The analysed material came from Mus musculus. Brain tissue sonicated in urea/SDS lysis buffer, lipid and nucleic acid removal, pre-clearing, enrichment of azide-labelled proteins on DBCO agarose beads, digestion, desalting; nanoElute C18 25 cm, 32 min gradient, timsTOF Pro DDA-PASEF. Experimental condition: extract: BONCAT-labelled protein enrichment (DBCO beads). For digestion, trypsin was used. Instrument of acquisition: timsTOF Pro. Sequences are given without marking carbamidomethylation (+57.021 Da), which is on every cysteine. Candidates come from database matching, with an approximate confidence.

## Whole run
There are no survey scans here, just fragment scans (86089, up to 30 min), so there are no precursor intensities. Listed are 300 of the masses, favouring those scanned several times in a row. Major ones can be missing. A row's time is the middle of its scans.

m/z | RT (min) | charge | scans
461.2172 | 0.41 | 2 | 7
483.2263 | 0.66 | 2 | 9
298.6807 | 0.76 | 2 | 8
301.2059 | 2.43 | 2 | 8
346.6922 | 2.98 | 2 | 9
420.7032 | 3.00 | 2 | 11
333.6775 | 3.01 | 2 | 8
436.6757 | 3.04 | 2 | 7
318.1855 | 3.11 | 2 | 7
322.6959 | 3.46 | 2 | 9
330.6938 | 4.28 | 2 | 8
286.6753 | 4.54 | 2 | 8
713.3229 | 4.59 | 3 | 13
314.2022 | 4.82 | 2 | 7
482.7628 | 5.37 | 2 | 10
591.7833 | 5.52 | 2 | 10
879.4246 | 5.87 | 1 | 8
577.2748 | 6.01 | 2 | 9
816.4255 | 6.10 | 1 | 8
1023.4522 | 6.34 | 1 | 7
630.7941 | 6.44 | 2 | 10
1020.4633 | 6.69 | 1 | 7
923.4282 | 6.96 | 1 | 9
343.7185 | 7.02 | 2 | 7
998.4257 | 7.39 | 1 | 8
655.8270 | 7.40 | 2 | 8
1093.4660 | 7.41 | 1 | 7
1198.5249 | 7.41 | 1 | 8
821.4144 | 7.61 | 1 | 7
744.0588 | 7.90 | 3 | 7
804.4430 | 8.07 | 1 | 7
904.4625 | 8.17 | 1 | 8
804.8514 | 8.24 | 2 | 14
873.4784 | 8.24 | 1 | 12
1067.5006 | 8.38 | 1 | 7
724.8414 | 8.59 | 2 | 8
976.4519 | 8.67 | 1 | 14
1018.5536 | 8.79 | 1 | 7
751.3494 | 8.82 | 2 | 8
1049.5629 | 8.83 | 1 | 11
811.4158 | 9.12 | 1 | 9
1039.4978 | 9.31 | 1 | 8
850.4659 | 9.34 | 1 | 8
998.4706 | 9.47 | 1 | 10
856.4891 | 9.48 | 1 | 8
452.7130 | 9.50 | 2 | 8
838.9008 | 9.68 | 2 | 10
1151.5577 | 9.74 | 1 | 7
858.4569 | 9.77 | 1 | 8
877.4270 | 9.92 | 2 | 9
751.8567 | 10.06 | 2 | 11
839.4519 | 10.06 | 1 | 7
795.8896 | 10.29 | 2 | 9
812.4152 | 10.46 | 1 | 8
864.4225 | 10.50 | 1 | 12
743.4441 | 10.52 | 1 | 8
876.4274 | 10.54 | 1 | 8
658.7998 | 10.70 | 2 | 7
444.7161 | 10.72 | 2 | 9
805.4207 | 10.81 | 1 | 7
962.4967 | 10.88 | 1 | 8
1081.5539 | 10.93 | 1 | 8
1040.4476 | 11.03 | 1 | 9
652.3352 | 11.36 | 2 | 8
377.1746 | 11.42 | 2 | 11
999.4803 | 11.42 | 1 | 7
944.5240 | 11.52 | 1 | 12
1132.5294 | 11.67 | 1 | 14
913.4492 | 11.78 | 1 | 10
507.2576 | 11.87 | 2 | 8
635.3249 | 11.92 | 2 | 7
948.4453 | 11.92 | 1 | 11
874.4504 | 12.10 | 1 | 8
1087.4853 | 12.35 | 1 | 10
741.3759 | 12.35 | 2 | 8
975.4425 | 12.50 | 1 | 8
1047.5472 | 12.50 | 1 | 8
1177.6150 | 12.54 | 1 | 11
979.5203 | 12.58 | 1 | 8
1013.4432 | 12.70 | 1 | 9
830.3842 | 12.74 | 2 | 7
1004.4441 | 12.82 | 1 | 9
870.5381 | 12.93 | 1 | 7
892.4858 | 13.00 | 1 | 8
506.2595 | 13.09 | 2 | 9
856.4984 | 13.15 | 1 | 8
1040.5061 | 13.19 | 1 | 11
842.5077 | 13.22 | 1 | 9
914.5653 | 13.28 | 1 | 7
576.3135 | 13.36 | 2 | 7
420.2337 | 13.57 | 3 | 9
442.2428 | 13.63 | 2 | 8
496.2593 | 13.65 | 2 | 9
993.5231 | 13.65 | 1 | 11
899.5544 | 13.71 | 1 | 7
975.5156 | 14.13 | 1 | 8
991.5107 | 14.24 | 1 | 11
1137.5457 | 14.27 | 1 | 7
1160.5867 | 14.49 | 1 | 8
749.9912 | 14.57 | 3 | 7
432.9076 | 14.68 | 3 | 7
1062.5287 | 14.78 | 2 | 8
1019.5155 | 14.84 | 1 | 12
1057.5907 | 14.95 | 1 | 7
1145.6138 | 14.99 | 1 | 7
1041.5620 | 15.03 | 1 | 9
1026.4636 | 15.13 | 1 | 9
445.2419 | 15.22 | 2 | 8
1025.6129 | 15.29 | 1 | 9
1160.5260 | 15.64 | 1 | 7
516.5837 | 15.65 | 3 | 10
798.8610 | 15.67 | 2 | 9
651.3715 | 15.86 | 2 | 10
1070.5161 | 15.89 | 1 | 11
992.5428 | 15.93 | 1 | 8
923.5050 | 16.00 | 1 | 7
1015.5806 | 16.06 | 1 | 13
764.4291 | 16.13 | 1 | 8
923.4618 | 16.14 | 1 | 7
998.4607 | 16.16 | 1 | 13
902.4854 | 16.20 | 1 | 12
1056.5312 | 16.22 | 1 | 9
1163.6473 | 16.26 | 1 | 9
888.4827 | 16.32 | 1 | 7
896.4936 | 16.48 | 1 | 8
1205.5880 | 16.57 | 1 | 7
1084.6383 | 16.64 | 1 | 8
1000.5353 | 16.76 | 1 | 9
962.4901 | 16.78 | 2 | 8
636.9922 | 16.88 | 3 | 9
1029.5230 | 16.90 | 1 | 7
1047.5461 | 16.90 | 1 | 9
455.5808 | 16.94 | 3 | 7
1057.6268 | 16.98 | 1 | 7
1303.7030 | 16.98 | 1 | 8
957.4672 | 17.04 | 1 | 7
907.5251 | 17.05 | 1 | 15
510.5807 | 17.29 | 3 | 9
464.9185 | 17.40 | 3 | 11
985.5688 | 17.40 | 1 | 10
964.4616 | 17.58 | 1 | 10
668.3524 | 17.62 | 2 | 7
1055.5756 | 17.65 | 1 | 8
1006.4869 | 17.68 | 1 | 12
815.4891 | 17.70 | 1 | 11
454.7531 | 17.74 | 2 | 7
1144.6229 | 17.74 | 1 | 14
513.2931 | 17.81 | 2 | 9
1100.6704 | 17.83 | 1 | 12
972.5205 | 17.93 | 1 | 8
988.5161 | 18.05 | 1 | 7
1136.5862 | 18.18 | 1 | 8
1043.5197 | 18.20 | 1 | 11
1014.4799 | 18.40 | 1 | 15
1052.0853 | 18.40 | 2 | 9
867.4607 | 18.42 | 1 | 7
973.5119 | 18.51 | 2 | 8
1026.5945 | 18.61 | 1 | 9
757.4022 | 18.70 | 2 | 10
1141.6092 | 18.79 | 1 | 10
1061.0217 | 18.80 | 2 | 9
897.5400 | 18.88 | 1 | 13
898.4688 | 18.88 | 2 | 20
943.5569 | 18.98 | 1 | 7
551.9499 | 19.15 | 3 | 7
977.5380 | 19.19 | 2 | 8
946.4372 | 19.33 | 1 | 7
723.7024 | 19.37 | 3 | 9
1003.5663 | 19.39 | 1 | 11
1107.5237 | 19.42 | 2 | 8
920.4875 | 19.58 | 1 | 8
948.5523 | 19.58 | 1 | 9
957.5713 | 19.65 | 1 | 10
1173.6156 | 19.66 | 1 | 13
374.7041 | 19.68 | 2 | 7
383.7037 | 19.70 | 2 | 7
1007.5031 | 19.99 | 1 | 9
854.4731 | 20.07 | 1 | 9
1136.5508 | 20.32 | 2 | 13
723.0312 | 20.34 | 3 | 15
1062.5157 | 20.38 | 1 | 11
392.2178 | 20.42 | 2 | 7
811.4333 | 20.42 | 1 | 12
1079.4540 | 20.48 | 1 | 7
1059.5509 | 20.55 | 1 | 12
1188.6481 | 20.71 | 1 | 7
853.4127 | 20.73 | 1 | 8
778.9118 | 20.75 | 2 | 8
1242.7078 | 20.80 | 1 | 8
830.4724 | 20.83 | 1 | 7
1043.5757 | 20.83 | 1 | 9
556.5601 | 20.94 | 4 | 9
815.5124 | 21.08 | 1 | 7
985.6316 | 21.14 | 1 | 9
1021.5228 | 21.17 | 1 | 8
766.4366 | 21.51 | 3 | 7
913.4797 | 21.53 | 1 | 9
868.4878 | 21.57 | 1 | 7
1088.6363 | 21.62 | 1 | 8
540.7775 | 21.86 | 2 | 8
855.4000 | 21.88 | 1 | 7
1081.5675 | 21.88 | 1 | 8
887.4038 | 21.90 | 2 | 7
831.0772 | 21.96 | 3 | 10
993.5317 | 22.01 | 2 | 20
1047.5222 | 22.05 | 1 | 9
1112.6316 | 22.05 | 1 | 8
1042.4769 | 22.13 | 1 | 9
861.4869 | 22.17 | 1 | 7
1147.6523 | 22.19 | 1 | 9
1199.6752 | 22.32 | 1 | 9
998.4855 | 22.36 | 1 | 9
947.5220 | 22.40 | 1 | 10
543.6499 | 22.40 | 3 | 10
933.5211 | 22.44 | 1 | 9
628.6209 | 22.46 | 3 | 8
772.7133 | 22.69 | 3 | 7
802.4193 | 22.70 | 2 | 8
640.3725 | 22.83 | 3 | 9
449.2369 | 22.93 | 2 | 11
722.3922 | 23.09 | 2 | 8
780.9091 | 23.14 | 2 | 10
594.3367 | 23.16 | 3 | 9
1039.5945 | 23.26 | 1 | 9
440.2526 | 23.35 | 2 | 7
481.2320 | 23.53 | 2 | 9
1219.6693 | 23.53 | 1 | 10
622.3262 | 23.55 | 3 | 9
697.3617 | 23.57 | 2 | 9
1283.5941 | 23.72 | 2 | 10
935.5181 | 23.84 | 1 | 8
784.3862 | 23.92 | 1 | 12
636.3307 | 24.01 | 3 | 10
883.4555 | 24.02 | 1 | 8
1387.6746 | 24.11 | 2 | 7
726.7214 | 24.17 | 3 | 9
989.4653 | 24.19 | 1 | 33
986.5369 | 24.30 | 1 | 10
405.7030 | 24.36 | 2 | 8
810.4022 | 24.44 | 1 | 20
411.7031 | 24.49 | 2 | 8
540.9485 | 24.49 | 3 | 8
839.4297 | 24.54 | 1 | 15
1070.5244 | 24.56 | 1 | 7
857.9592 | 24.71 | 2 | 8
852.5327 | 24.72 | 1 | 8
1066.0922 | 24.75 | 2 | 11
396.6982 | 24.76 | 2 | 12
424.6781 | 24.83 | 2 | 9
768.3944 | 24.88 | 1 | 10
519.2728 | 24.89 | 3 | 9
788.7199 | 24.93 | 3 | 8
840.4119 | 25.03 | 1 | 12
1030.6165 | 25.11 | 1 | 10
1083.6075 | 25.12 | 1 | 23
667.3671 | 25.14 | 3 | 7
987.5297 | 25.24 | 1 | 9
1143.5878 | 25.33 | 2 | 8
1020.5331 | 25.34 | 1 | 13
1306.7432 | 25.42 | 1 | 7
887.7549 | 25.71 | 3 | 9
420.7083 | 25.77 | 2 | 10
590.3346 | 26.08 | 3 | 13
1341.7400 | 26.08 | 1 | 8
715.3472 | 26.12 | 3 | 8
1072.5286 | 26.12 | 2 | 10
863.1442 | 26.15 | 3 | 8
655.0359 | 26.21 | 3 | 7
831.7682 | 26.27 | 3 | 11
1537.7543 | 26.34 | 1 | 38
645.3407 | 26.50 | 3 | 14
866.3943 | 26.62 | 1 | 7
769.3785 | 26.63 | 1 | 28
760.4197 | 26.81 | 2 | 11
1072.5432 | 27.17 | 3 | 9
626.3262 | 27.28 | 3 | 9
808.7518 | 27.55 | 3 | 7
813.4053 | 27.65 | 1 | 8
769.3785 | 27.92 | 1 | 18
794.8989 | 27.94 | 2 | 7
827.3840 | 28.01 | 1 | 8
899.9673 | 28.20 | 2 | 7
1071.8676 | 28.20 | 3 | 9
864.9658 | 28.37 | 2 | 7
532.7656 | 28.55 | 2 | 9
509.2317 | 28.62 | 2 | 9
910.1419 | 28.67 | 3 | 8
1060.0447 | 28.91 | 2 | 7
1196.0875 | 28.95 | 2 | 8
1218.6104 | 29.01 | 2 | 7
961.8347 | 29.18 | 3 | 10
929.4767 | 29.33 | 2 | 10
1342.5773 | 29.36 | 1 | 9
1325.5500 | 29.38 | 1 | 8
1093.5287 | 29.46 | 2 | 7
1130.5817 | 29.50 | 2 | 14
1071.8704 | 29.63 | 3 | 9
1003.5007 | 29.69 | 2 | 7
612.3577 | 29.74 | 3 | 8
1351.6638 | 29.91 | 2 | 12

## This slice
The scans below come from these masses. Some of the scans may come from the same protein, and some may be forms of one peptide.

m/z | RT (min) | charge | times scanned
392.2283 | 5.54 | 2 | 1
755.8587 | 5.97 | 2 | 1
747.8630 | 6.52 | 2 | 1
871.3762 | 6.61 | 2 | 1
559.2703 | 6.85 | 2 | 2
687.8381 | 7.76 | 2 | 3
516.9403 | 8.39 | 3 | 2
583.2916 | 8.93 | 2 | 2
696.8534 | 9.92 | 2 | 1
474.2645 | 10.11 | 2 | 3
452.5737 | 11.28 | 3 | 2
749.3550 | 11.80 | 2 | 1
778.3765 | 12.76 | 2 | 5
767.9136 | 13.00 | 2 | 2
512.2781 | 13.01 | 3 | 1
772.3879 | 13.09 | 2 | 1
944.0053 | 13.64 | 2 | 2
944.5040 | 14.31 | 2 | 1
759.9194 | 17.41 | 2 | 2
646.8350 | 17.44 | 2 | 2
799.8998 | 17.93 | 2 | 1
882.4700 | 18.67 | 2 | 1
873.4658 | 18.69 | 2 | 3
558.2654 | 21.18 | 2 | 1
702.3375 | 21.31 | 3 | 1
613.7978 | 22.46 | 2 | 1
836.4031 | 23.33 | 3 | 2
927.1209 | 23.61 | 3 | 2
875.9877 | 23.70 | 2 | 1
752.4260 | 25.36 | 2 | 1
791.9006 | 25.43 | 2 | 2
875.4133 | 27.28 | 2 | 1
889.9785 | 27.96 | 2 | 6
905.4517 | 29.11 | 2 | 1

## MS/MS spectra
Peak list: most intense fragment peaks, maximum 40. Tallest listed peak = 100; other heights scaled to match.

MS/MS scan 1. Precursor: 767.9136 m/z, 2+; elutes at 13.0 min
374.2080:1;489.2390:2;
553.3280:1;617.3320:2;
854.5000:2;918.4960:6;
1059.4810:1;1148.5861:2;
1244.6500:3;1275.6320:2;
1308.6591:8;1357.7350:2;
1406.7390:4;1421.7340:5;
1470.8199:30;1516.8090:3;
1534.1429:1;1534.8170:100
Labelled peaks: y8 918.4960 | y11 1308.6591 | y12 1421.7340 | b3 374.2080 | b4 489.2390 | b5 617.3320 | b11 1275.6320 | y8-CH4SO 854.5000 | y11-CH4SO 1244.6500 | y12-CH4SO 1357.7350 | b9-H2O 1059.4810 | p 1534.8170
Candidate: ILM[+15.9949]DKPEM[+15.9949]SVVLK
Confidence: high

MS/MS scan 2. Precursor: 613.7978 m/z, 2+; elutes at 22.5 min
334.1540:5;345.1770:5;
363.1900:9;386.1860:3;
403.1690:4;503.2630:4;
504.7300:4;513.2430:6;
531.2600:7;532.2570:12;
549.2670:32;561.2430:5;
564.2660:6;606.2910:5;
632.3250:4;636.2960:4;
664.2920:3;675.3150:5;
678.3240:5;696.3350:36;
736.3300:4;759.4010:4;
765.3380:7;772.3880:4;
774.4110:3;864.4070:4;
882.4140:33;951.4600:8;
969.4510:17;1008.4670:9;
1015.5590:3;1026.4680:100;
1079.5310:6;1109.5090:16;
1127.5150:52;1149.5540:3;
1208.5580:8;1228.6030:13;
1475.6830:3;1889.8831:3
Labelled peaks: y3 363.1900 | y4 549.2670 | y5 696.3350 | y6 882.4140 | y7 969.4510 | y8 1026.4680 | y9 1127.5150 | y9++ 564.2660 | b4 345.1770 | b5 531.2600 | b6 678.3240 | b7 864.4070 | y8-H2O 1008.4670 | y8-H2O++ 504.7300 | y9-H2O 1109.5090 | b5-H2O 513.2430 | a5 503.2630 | WF internal 334.1540
Candidate: VTGSWFWTDK
Confidence: high

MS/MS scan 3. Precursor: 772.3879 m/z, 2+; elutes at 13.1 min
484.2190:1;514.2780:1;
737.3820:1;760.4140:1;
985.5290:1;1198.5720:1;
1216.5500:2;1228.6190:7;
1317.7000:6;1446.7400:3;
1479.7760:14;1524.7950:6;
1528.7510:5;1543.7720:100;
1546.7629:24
Labelled peaks: y14 1446.7400 | b7 737.3820 | b12 1198.5720 | p 1543.7720
Candidate: PPLLSNDSGM[+15.9949]VAQAK
Confidence: low

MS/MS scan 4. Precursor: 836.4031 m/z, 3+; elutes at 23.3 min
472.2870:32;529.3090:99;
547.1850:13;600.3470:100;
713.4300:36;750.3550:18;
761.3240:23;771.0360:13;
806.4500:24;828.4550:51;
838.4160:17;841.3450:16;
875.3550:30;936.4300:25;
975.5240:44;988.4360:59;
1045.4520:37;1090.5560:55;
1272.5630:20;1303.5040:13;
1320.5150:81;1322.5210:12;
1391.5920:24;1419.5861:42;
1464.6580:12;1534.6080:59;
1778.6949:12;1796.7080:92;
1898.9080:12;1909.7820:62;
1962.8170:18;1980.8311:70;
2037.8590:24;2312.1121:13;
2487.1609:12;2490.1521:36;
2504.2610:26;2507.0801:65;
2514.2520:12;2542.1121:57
Labelled peaks: y6 750.3550 | y7 936.4300
Candidate: STLGEKEDTVDPWLWSNNYPR
Confidence: low

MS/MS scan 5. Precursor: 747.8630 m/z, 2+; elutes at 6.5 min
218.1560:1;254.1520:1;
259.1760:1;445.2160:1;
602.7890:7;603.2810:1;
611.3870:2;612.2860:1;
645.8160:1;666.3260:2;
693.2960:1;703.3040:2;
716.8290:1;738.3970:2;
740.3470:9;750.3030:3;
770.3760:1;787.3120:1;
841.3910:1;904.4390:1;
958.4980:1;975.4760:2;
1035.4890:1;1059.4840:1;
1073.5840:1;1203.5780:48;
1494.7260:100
Labelled peaks: y8 904.4390 | y9 975.4760 | y11 1203.5780 | y12++ 666.3260 | b6-NH3 703.3040 | p 1494.7260
Candidate: YKPMAEAEDANKK
Confidence: fairly high

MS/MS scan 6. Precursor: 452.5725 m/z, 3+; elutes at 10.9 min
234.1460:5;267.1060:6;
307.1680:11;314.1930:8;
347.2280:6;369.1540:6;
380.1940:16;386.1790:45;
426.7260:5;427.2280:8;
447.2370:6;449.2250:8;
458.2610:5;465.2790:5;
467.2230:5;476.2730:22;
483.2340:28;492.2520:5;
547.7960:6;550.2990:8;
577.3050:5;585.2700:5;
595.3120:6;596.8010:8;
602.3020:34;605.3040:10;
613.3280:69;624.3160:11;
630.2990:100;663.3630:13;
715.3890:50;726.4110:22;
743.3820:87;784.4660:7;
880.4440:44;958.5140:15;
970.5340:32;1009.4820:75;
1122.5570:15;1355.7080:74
Labelled peaks: y2 234.1460 | y3 347.2280 | y4 476.2730 | y5 613.3280 | y5++ 307.1680 | y6 726.4110 | y8 970.5340 | b3 386.1790 | b4 483.2340 | b5 630.2990 | b6 743.3820 | b7 880.4440 | b8 1009.4820 | b9 1122.5570 | b10++ 605.3040 | y4-H2O 458.2610 | y5-H2O 595.3120 | b3-NH3 369.1540 | a5 602.3020 | a6 715.3890 | p 1355.7080 | HE internal 267.1060 | IHE internal 380.1940 | HEIS internal 467.2230 | PFIHE internal 624.3160
Candidate: NRDPFIHEISK
Confidence: high

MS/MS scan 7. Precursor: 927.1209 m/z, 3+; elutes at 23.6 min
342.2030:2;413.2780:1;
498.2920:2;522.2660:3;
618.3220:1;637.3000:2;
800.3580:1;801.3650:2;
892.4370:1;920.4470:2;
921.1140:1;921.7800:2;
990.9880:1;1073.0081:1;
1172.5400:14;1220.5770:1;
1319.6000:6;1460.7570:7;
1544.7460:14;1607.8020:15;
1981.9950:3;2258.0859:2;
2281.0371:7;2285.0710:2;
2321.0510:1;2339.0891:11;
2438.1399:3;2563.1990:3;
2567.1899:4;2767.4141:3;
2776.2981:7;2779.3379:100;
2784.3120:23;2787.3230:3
Labelled peaks: y4 522.2660 | y5 637.3000 | y6 800.3580 | y9 1172.5400 | y10 1319.6000 | y12 1544.7460 | y19 2339.0891 | y20 2438.1399 | y21 2567.1899 | b3 342.2030 | b5 498.2920 | b11++ 618.3220 | b13 1460.7570 | b14 1607.8020 | b19 2258.0859 | y19-H2O 2321.0510 | p-H2O+++ 921.1140 | p 2779.3379
Candidate: LVEVGPEREPEPQFPFQYDPSYR
Confidence: fairly high

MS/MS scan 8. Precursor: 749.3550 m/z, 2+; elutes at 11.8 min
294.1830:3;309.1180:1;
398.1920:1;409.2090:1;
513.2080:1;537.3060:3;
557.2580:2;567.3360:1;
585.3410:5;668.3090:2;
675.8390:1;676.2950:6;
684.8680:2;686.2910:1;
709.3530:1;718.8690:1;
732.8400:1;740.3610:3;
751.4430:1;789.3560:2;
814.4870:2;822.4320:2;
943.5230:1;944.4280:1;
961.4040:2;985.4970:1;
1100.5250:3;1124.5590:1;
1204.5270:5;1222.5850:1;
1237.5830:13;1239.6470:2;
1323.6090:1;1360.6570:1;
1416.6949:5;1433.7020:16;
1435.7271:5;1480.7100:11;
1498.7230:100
Labelled peaks: y2 294.1830 | y3 409.2090 | y4 537.3060 | y6 709.3530 | y7 822.4320 | y8 985.4970 | y9 1100.5250 | y10 1237.5830 | y11++ 675.8390 | b3 398.1920 | b4 513.2080 | b6 789.3560 | b8 961.4040 | b10 1204.5270 | b11++ 676.2950 | p-H2O++ 740.3610
Candidate: M[+15.9949]LHDYIGDKDFK
Confidence: high

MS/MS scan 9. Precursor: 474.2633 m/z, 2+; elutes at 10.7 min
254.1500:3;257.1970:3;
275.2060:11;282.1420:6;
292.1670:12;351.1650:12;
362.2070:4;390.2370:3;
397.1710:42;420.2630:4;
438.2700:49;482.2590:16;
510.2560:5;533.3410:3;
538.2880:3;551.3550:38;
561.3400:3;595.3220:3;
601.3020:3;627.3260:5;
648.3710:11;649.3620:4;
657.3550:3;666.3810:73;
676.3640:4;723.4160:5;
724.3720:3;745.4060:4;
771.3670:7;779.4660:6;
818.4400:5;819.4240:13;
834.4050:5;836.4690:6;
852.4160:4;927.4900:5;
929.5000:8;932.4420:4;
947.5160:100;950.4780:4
Labelled peaks: y2 275.2060 | y3 438.2700 | y4 551.3550 | y5 666.3810 | y6 779.4660 | y6++ 390.2370 | b3 282.1420 | b4 397.1710 | b5 510.2560 | y2-H2O 257.1970 | y3-H2O 420.2630 | y4-H2O 533.3410 | y5-H2O 648.3710 | a3 254.1500 | a5 482.2590 | p 947.5160 | YK internal 292.1670
Candidate: [-18.0106]-EGLDIYKK
Confidence: medium

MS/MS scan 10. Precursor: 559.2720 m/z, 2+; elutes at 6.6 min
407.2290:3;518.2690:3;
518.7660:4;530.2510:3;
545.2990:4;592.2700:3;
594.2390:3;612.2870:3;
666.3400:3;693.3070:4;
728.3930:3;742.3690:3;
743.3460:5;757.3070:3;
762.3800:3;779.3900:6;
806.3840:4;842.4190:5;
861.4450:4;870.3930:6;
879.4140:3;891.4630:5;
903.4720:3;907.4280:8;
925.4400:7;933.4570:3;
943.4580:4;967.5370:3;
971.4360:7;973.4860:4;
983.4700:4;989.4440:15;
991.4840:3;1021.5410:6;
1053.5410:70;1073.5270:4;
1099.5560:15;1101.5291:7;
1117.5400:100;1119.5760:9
Labelled peaks: y8 989.4440 | b5 594.2390 | b6 757.3070 | b7 870.3930 | b8 971.4360 | b6-CH4SO 693.3070 | b7-CH4SO 806.3840 | p 1117.5400
Candidate: KGM[+15.9949]NM[+15.9949]YLTK
Confidence: fairly high

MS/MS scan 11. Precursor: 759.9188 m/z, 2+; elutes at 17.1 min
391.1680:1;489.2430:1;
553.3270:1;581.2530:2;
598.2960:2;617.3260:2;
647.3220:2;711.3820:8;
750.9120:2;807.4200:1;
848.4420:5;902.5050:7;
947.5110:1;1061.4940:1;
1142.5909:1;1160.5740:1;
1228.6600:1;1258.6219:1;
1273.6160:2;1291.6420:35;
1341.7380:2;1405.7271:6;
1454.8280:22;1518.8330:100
Against scan 1, the neutral mass is about 15.99 Da lighter. Recurring here: that scan's b4 and b5. Moved by the same mass: scan 1's y8 to 902.5050, y12 to 1405.7271.
Labelled peaks: y8 902.5050 | y12 1405.7271 | b4 489.2430 | b5 617.3260 | b9 1061.4940 | b10 1160.5740 | y11-CH4SO 1228.6600 | y12-CH4SO 1341.7380 | p-H2O++ 750.9120 | p 1518.8330
Candidate: ILM[+15.9949]DKPEMSVVLK
Confidence: fairly high

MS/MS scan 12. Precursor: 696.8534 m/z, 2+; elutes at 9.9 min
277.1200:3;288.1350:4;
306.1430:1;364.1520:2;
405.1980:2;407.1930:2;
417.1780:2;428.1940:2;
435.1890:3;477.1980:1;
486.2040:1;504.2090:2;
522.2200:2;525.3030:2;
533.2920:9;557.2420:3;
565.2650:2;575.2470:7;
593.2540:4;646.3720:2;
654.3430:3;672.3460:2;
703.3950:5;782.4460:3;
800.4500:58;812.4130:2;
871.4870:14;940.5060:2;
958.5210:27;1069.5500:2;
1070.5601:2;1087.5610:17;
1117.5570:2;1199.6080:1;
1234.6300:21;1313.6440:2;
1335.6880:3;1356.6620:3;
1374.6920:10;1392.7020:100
Labelled peaks: y3 405.1980 | y4 533.2920 | y5 646.3720 | y6 703.3950 | y7 800.4500 | y8 871.4870 | y9 958.5210 | y10 1087.5610 | y11 1234.6300 | y12 1335.6880 | b3 306.1430 | b4 435.1890 | b5 522.2200 | b6 593.2540 | b11 1117.5570 | y7-H2O 782.4460 | y9-H2O 940.5060 | y10-H2O 1069.5500 | b3-H2O 288.1350 | b4-H2O 417.1780 | b5-H2O 504.2090 | b6-H2O 575.2470 | a4 407.1930 | a6 565.2650 | p 1392.7020 | FE internal 277.1200 | FES internal 364.1520 | PGIKE internal 525.3030 | PGIKEE internal 654.3430 | y10-H2O isotope 1070.5601
Candidate: GTFESAPGIKEEK
Confidence: high

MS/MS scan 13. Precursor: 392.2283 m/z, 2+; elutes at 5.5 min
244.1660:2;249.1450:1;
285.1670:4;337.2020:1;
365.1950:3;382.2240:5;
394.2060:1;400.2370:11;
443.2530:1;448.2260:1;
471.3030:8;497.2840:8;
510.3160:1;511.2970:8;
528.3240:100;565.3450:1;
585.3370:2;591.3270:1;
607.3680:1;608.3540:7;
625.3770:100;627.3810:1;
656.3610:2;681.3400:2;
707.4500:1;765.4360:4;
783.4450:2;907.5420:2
Labelled peaks: y2 244.1660 | y4 471.3030 | y5 528.3240 | y6 625.3770 | y5-NH3 511.2970 | y6-NH3 608.3540 | p 783.4450 | GAR internal 285.1670
Candidate: GTPGARPK
Confidence: high

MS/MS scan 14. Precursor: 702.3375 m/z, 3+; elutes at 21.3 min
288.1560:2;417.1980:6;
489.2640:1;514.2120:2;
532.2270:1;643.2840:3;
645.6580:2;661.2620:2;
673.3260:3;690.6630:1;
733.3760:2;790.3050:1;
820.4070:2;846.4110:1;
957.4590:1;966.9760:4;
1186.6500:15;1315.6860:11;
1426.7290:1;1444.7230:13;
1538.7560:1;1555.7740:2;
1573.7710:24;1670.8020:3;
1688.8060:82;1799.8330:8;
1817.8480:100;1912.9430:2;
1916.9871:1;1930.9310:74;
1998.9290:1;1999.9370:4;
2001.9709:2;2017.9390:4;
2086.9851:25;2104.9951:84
Labelled peaks: y6 733.3760 | y7 820.4070 | y10 1186.6500 | y11 1315.6860 | y12 1444.7230 | y13 1573.7710 | y14 1688.8060 | y15 1817.8480 | y16 1930.9310 | y17 2017.9390 | y17+++ 673.3260 | b3 288.1560 | b4 417.1980 | b5 532.2270 | b6 661.2620 | b7 790.3050 | y12-H2O 1426.7290 | y13-H2O 1555.7740 | y14-H2O 1670.8020 | y15-H2O 1799.8330 | y16-H2O 1912.9430 | y16-NH3++ 957.4590 | y17-H2O 1999.9370 | b5-H2O 514.2120 | p 2104.9951
Candidate: SSLEDEEEPIRSPWFGAR
Confidence: high

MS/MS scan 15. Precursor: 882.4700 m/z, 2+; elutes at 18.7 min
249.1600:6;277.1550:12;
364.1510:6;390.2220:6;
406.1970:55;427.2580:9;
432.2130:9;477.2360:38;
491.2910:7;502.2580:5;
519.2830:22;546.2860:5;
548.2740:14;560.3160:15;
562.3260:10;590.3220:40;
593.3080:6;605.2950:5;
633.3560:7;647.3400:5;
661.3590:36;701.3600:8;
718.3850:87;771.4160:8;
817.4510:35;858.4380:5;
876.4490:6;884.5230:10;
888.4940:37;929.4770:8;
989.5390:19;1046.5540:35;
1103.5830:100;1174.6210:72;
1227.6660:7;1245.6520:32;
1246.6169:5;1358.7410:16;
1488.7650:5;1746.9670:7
Labelled peaks: y5 560.3160 | y8 817.4510 | y9 888.4940 | y10 989.5390 | y13 1174.6210 | y14 1245.6520 | y15 1358.7410 | b2 277.1550 | b3 406.1970 | b4 519.2830 | b5 590.3220 | b6 661.3590 | b7 718.3850 | b9 876.4490 | b11 1046.5540 | b12 1103.5830 | b16 1488.7650 | y7-NH3 701.3600 | y14-H2O 1227.6660 | b9-H2O 858.4380 | b10-H2O 929.4770 | a2 249.1600 | a4 491.2910 | a5 562.3260 | YELA internal 477.2360
Candidate: IYELAAGGTAVGTGLNTR
Confidence: high

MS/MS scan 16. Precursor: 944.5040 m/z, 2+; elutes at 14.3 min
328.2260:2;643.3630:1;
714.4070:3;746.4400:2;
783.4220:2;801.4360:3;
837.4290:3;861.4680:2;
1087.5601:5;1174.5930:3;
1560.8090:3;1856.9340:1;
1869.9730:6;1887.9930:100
Labelled peaks: y7 746.4400 | y8 861.4680 | y10 1087.5601 | y11 1174.5930 | y16++ 837.4290 | b3 328.2260 | b6 643.3630 | b7 714.4070 | b8 801.4360 | b8-H2O 783.4220 | p 1887.9930
Candidate: TLIVSEASPEN[+0.9840]GKESVVK
Confidence: fairly high

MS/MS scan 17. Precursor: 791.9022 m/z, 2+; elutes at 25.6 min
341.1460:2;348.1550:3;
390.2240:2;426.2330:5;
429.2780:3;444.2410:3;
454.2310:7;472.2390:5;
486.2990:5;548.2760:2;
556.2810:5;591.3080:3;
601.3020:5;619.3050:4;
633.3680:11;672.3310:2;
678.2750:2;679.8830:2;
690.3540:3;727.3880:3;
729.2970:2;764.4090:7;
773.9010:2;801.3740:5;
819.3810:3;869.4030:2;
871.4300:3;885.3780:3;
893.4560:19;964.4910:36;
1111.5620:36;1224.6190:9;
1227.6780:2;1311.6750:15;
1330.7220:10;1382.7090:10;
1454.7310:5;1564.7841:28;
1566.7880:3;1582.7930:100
Labelled peaks: y4 429.2780 | y5 486.2990 | y6 633.3680 | y7 764.4090 | y8 893.4560 | y9 964.4910 | y10 1111.5620 | y10++ 556.2810 | y12 1311.6750 | y13 1382.7090 | y14++ 727.3880 | b5 472.2390 | b6 619.3050 | b7 690.3540 | b8 819.3810 | b4-H2O 341.1460 | b5-H2O 454.2310 | b6-H2O 601.3020 | b7-H2O 672.3310 | b8-H2O 801.3740 | a5 444.2410 | a6 591.3080 | p 1582.7930 | FAE internal 348.1550
Candidate: EAASLFAEMFGGKPK
Confidence: high

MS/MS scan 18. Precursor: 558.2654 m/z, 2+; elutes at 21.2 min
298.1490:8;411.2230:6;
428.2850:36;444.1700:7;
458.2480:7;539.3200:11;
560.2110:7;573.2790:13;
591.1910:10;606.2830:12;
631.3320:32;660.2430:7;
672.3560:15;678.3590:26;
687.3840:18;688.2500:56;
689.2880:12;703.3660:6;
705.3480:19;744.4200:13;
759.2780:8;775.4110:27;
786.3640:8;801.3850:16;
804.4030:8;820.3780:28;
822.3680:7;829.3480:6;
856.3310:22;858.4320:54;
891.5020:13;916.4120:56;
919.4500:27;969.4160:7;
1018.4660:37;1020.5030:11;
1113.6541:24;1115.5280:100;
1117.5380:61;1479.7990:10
Labelled peaks: y4 428.2850 | y6 672.3560 | y7 858.4320 | y8 1018.4660 | b3 444.1700 | b5 688.2500 | b7 856.3310 | b8 969.4160 | y5-H2O 539.3200 | a5 660.2430 | EPAI internal 411.2230 | CWDE internal 591.1910
Candidate: PCWDEPAIK
Confidence: high

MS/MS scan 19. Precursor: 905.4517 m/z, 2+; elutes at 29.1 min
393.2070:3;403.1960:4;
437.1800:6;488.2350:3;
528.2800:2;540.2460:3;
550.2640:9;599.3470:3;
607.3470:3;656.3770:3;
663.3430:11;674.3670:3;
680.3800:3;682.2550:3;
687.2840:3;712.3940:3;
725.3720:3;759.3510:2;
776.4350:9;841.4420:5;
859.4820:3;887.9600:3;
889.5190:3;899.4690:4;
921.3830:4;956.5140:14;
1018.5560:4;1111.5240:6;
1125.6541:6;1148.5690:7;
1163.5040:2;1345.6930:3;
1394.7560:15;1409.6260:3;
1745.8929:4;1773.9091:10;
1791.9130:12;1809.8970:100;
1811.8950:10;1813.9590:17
Labelled peaks: y3 437.1800 | y4 550.2640 | y5 663.3430 | y6 776.4350 | y7 889.5190 | y8 1018.5560 | b8 921.3830 | y5-CH4SO 599.3470 | p 1809.8970
Candidate: IGSEEFEELLLLM[+15.9949]DR
Confidence: fairly high

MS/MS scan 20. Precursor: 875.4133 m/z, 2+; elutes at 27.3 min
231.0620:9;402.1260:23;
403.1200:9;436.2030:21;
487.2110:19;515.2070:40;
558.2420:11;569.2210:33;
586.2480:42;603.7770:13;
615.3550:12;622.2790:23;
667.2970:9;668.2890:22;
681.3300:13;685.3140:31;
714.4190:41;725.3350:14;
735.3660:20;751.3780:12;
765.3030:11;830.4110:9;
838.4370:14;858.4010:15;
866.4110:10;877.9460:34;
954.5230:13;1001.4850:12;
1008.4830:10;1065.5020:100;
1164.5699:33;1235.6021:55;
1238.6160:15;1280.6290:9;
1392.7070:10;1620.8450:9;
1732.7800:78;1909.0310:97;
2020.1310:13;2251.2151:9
Labelled peaks: y4 436.2030 | y5 622.2790 | y6 735.3660 | y8 1008.4830 | y9 1065.5020 | y10 1164.5699 | y11 1235.6021 | b2 231.0620 | b4 402.1260 | b5 515.2070 | b6 586.2480 | b7 685.3140 | y14-H2O++ 751.3780 | b6-NH3 569.2210 | b7-H2O 667.2970 | b7-NH3 668.2890 | a5 487.2110 | p-H2O++ 866.4110
Candidate: DDGNIAVGSWLWSSDK
Confidence: high

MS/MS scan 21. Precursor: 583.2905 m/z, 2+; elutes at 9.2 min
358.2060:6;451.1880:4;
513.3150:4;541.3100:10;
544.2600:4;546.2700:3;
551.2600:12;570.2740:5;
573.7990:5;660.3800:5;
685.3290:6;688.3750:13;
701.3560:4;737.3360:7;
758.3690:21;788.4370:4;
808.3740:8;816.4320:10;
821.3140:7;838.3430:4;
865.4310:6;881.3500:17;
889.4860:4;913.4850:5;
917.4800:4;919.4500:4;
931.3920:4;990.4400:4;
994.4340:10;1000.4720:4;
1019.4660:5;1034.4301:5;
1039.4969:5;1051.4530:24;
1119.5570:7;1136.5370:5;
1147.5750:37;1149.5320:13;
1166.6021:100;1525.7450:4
Labelled peaks: y3 358.2060 | y8 913.4850 | b5 551.2600 | b6 737.3360 | b7 808.3740 | b9 1019.4660
Candidate: HDAQVWAPNK
Confidence: fairly high

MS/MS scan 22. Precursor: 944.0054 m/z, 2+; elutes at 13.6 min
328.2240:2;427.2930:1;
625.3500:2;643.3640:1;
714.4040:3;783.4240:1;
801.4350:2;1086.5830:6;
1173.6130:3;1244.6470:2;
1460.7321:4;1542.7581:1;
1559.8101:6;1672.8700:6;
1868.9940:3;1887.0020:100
Relative to scan 16, this peptide measures about 1.00 Da lighter. The peaks in common include that scan's b3, b6, b7 and b8. Shifted by that mass: that scan's y10 to 1086.5830, y11 to 1173.6130.
Labelled peaks: y10 1086.5830 | y11 1173.6130 | y12 1244.6470 | y14 1460.7321 | y15 1559.8101 | y16 1672.8700 | b3 328.2240 | b4 427.2930 | b6 643.3640 | b7 714.4040 | b8 801.4350 | b15 1542.7581 | b6-H2O 625.3500 | b8-H2O 783.4240 | p 1887.0020
Candidate: TLIVSEASPENGKESVVK
Confidence: fairly high

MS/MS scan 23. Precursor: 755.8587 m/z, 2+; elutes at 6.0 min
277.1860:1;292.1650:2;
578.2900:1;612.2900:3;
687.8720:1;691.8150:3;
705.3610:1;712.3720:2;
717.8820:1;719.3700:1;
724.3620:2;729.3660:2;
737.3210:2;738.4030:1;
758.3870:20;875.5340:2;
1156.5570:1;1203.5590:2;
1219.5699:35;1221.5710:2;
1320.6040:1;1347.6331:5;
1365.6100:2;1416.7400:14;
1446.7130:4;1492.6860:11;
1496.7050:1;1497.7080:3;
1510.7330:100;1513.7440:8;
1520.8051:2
Labelled peaks: y11 1219.5699 | y12 1347.6331 | b2 292.1650
Candidate: YKPM[+15.9949]AEAEDANKK
Confidence: low

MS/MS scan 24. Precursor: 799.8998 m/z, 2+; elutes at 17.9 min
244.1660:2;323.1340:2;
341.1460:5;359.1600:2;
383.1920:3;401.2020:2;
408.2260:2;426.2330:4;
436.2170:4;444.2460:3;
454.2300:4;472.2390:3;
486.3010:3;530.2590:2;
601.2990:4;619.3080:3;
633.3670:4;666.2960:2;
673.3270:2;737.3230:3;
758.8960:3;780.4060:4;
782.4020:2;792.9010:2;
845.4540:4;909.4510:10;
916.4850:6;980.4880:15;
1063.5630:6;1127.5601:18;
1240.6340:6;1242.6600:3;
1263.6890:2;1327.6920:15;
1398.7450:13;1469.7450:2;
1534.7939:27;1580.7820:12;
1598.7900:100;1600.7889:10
Compared with scan 17, this peptide measures about 16.00 Da heavier. Shared peaks include scan 17's b5, b6, y5 and y6. Moved by the same mass: scan 17's y7 to 780.4060, y8 to 909.4510, y9 to 980.4880, y10 to 1127.5601.
Labelled peaks: y2 244.1660 | y5 486.3010 | y6 633.3670 | y7 780.4060 | y8 909.4510 | y9 980.4880 | y10 1127.5601 | y11 1240.6340 | y14 1469.7450 | b4 359.1600 | b5 472.2390 | b6 619.3080 | y8-CH4SO 845.4540 | y9-CH4SO 916.4850 | y10-CH4SO 1063.5630 | b4-H2O 341.1460 | b5-H2O 454.2300 | b6-H2O 601.2990 | a5 444.2460 | p 1598.7900
Candidate: EAASLFAEM[+15.9949]FGGKPK
Confidence: high

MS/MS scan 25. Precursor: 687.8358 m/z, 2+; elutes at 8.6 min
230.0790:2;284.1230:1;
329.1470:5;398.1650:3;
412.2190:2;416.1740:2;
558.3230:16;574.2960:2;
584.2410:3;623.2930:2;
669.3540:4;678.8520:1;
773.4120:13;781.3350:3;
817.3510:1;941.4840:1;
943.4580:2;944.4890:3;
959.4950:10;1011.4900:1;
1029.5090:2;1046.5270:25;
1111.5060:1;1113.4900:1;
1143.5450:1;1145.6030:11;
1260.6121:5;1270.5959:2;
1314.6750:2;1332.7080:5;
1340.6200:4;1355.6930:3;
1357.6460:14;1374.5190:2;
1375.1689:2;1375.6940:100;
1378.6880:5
Labelled peaks: y5 558.3230 | y7 773.4120 | y8 959.4950 | y9 1046.5270 | y10 1145.6030 | y11 1260.6121 | b2 230.0790 | b3 329.1470 | b4 416.1740 | b7 817.3510 | y6-NH3 669.3540 | y8-H2O 941.4840 | y9-NH3 1029.5090 | b4-H2O 398.1650 | b5-H2O 584.2410 | PGE internal 284.1230 | PGEK internal 412.2190
Candidate: NDVSWSQPGEKK
Confidence: high

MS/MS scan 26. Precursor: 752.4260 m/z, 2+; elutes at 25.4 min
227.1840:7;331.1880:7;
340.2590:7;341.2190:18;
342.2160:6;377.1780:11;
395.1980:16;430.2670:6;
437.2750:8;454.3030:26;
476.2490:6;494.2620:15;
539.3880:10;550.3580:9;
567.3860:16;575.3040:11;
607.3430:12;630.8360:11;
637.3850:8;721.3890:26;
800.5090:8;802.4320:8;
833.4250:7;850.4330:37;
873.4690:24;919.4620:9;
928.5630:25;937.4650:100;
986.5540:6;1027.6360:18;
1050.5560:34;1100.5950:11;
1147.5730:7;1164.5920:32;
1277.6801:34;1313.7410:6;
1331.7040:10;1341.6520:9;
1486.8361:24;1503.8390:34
Labelled peaks: y3 395.1980 | y4 494.2620 | y5 607.3430 | y6 721.3890 | y7 850.4330 | y8 937.4650 | y9 1050.5560 | y10 1164.5920 | y11 1277.6801 | b3 340.2590 | b4 454.3030 | b5 567.3860 | y4-CH4SO 430.2670 | y4-H2O 476.2490 | y8-CH4SO 873.4690 | y8-H2O 919.4620 | y9-CH4SO 986.5540 | y10-CH4SO 1100.5950 | y10-NH3 1147.5730 | y11-NH3++ 630.8360 | b4-NH3 437.2750 | b5-NH3 550.3580 | b6-NH3 637.3850 | a5 539.3880 | p 1503.8390 | LLN internal 341.2190
Candidate: LLLNLSENLVM[+15.9949]TK
Confidence: high

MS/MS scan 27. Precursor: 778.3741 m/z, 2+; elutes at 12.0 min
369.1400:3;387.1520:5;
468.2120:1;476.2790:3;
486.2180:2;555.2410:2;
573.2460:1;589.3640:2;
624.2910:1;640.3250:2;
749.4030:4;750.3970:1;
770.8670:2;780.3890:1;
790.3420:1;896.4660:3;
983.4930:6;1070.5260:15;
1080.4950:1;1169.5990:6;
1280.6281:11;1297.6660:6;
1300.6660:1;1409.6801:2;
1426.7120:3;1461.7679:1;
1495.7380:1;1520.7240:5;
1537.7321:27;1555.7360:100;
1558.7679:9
Labelled peaks: y5 476.2790 | y6 589.3640 | y7 749.4030 | y8 896.4660 | y9 983.4930 | y10 1070.5260 | y11 1169.5990 | y12 1297.6660 | y13 1426.7120 | b3 387.1520 | b4 486.2180 | b5 573.2460 | y12-NH3 1280.6281 | y12-H2O++ 640.3250 | y13-NH3 1409.6801 | b3-H2O 369.1400 | b4-H2O 468.2120 | b5-H2O 555.2410 | p 1555.7360
Candidate: EEQVSSFCLGSGKK
Confidence: high

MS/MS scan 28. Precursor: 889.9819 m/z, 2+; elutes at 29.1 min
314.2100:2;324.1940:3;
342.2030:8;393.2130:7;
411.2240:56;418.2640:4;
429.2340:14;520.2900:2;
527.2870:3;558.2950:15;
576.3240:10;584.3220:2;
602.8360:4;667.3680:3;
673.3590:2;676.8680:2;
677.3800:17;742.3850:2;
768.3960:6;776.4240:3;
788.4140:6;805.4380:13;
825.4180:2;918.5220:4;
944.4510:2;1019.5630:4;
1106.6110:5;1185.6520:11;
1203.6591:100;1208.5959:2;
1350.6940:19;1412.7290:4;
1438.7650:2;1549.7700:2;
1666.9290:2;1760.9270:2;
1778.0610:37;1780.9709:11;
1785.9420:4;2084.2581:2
Labelled peaks: y4 418.2640 | y6 576.3240 | y7 677.3800 | y8 805.4380 | y9 918.5220 | y10 1019.5630 | y11 1106.6110 | y12 1203.6591 | b3 342.2030 | b4 429.2340 | b6 673.3590 | y8-NH3 788.4140 | y12-H2O 1185.6520 | b3-H2O 324.1940 | b4-H2O 411.2240 | b5-H2O 558.2950 | b7-H2O 742.3850 | a3 314.2100
Candidate: [+27.9949]-VTLSFPSTLQTGTGTLK
Confidence: fairly high

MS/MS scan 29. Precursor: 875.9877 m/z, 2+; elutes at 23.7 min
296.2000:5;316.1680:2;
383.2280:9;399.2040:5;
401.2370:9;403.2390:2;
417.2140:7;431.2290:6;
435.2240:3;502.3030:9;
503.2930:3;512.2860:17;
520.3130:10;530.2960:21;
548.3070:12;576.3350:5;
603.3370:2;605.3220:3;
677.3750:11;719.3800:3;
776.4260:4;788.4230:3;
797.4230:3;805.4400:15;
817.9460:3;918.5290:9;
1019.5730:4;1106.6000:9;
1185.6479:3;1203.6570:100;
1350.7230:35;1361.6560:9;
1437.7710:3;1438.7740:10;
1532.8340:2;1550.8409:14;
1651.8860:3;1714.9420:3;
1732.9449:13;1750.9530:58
Relative to scan 28, the neutral mass is about 27.99 Da lighter. Shared peaks include scan 28's y6, y7, y8, y9, y10, y11 and y12. Moved by the same mass: that scan's b4 to 401.2370.
Labelled peaks: y6 576.3350 | y7 677.3750 | y8 805.4400 | y9 918.5290 | y10 1019.5730 | y11 1106.6000 | y12 1203.6570 | y13 1350.7230 | y14++ 719.3800 | y15 1550.8409 | y16 1651.8860 | b4 401.2370 | b5 548.3070 | y12-H2O 1185.6479 | y15-H2O 1532.8340 | b3-H2O 296.2000 | b4-H2O 383.2280 | b5-H2O 530.2960 | a5 520.3130 | p 1750.9530
Candidate: VTLSFPSTLQTGTGTLK
Confidence: high

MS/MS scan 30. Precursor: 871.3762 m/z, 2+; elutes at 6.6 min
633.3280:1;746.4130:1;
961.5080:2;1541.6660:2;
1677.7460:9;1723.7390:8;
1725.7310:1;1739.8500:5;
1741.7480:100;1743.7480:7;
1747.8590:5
Labelled peaks: y5 633.3280 | y6 746.4130 | y9 961.5080 | y14 1541.6660 | p 1741.7480
Candidate: EACSDAM[+15.9949]SGAIDT[+27.9949]NKK
Confidence: very low
Alternative assignments: EACSDAM[+15.9949]SGAIDTNK[+27.9949]K (very low)

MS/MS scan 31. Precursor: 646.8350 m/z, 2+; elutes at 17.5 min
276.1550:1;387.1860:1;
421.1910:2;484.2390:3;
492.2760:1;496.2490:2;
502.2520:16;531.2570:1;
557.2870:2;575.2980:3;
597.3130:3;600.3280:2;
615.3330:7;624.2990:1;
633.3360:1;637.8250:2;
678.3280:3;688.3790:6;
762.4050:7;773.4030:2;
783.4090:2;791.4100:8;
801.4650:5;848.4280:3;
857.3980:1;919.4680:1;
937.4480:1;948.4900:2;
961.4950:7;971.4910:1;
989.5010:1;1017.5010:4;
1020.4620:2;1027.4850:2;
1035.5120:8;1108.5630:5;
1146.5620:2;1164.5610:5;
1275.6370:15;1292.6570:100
Labelled peaks: y2 276.1550 | y4 502.2520 | y5 615.3330 | y6 762.4050 | y7 948.4900 | y8 1035.5120 | y9 1164.5610 | b4 531.2570 | b5 678.3280 | b6 791.4100 | b8 1017.5010 | b9 1146.5620 | y3-H2O 387.1860 | y4-H2O 484.2390 | y5-H2O 597.3130 | b6-H2O 773.4030 | p-H2O++ 637.8250 | p 1292.6570 | SWF internal 421.1910
Candidate: KESWFLPEEK
Confidence: high

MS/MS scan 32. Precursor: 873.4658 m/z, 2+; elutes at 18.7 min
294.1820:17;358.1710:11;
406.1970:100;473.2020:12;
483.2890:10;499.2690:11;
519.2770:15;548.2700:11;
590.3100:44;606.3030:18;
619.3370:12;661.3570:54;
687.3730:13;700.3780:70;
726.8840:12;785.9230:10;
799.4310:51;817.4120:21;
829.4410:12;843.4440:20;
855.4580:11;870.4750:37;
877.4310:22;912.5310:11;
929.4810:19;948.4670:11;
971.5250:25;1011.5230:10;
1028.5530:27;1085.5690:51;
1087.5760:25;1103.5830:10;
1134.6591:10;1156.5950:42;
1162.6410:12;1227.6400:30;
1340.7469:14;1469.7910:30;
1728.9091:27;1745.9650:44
Labelled peaks: y7 700.3780 | y8 799.4310 | y9 870.4750 | y10 971.5250 | y11 1028.5530 | y12 1085.5690 | y13 1156.5950 | y14 1227.6400 | y15 1340.7469 | y16 1469.7910 | b3 406.1970 | b4 519.2770 | b5 590.3100 | b6 661.3570 | b12 1103.5830 | y11-NH3 1011.5230 | y16-NH3++ 726.8840 | b10-H2O 929.4810
Candidate: IYELAAGGTAVGT[-18.0106]GLNTR
Confidence: low
Alternative assignments: IYELAAGGTAVGTGLNT[-18.0106]R (low)

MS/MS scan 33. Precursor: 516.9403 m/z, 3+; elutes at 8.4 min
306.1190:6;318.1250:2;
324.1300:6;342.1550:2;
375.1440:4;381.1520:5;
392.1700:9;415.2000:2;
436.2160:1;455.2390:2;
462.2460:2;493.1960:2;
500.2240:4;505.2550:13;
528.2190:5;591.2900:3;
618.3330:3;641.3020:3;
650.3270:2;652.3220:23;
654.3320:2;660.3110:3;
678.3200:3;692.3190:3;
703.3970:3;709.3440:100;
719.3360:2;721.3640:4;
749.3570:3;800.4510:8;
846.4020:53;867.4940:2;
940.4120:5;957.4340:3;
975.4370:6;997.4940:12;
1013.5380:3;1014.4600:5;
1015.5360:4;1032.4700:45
Compared with scan 12, this peptide measures about 156.11 Da heavier. The peaks in common include scan 12's y6 and y7. Moved by the same mass: scan 12's b3 to 462.2460 (b4 here), b4 to 591.2900 (b5 here), b5 to 678.3200 (b6 here), b6 to 749.3570 (b7 here).
Labelled peaks: y6 703.3970 | y7 800.4510 | b4 462.2460 | b5 591.2900 | b6 678.3200 | b7 749.3570 | b8 846.4020 | b6-H2O 660.3110 | b8-NH3++ 415.2000 | a6 650.3270 | a7 721.3640
Candidate: RGTFESAPGIKEEK
Confidence: fairly high
Probable co-eluting peptide: GEHGFIGCR [z=2] - b3 324.1300 | b4 381.1520 | y3 392.1700 | y4 505.2550 | b5 528.2190 | b6 641.3020 | y5 652.3220 | y6 709.3440

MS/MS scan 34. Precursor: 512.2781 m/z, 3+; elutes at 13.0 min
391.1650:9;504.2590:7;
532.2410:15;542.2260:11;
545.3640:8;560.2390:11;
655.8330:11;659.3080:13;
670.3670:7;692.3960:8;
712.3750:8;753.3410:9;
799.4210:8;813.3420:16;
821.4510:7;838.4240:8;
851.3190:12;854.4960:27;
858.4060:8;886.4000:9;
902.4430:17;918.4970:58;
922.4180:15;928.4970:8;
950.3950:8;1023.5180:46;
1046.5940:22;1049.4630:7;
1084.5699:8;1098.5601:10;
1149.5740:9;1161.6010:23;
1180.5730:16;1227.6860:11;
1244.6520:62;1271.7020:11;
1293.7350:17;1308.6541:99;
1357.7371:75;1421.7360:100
Same neutral mass as scan 1, in a different charge state and at about the same time. Recurring here: scan 1's y8, y11 and y12.
Labelled peaks: y5 545.3640 | y6 692.3960 | y7 821.4510 | y8 918.4970 | y9 1046.5940 | y10 1161.6010 | y11 1308.6541 | y12 1421.7360 | y8-CH4SO 854.4960 | y11-CH4SO 1244.6520 | y12-CH4SO 1357.7371 | M[+15.9949]DK internal 391.1650 | PEM[+15.9949]SV internal 560.2390 | PEM[+15.9949]SVV internal 659.3080
Candidate: ILM[+15.9949]DKPEM[+15.9949]SVVLK
Confidence: high

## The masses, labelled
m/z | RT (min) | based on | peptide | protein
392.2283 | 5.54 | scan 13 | GTPGARPK | Gprasp1
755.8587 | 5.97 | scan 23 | YKPM[+15.9949]AEAEDANKK (uncertain) | Gprasp1, if the peptide is right
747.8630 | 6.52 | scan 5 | YKPMAEAEDANKK | Gprasp1
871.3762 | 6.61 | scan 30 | EACSDAM[+15.9949]SGAIDT[+27.9949]NKK (only a guess) | Gprasp1, if the peptide is right
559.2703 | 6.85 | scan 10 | KGM[+15.9949]NM[+15.9949]YLTK | Npepps
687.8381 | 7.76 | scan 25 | NDVSWSQPGEKK | Picalm
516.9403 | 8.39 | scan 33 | RGTFESAPGIKEEK | Gprasp1
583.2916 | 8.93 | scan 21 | HDAQVWAPNK | Gprasp1
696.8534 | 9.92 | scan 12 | GTFESAPGIKEEK | Gprasp1
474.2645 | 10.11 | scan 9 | [-18.0106]-EGLDIYKK (uncertain) | Picalm, if the peptide is right
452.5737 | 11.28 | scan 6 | NRDPFIHEISK | Gprasp1
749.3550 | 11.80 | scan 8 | M[+15.9949]LHDYIGDKDFK | Npepps
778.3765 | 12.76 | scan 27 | EEQVSSFCLGSGKK | Gprasp1
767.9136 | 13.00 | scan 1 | ILM[+15.9949]DKPEM[+15.9949]SVVLK | Npepps
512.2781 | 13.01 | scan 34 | ILM[+15.9949]DKPEM[+15.9949]SVVLK | Npepps
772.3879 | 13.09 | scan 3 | PPLLSNDSGM[+15.9949]VAQAK (uncertain) | Gprasp1, if the peptide is right
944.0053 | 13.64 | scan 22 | TLIVSEASPENGKESVVK | Gprasp1
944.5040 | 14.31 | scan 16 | TLIVSEASPEN[+0.9840]GKESVVK | Gprasp1
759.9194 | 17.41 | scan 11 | ILM[+15.9949]DKPEMSVVLK | Npepps
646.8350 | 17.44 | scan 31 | KESWFLPEEK | Gprasp1
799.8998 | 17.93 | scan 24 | EAASLFAEM[+15.9949]FGGKPK | Gprasp1
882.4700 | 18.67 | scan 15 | IYELAAGGTAVGTGLNTR | Fh
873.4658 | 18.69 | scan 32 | IYELAAGGTAVGT[-18.0106]GLNTR (site uncertain) | Fh
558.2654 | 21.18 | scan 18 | PCWDEPAIK | Npepps
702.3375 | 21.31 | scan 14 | SSLEDEEEPIRSPWFGAR | Gprasp1
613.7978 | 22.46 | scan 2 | VTGSWFWTDK | Gprasp1
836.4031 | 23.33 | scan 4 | STLGEKEDTVDPWLWSNNYPR (uncertain) | Gprasp1, if the peptide is right
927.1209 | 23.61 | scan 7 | LVEVGPEREPEPQFPFQYDPSYR | Gprasp1
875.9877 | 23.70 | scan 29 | VTLSFPSTLQTGTGTLK | Npepps
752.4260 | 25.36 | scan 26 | LLLNLSENLVM[+15.9949]TK | Gprasp1
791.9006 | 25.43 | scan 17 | EAASLFAEMFGGKPK | Gprasp1
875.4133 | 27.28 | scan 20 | DDGNIAVGSWLWSSDK | Gprasp1
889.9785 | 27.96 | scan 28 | [+27.9949]-VTLSFPSTLQTGTGTLK | Npepps
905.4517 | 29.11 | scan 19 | IGSEEFEELLLLM[+15.9949]DR | Gprasp1

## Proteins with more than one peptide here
- Scans 1, 8, 10, 11, 18, 28, 29 and 34: 5 peptides of Puromycin-sensitive aminopeptidase (Npepps, Q11011). These scans cover residues 130-146, 190-198, 448-468 and 560-572 of its 920 residues.
- Scans 2, 5, 6, 7, 12, 13, 14, 16, 17, 19, 20, 21, 22, 24, 26, 27, 31 and 33: 16 peptides of G-protein coupled receptor-associated sorting protein 1 (Gprasp1, Q5U4C1). These scans cover residues 56-63, 88-97, 351-360, 458-471, 628-645, 658-670, 825-848, 894-909, 916-933, 1033-1070, 1101-1126 and 1249-1261 of its 1347 residues. Scans 3, 4, 23 and 30 may belong here too.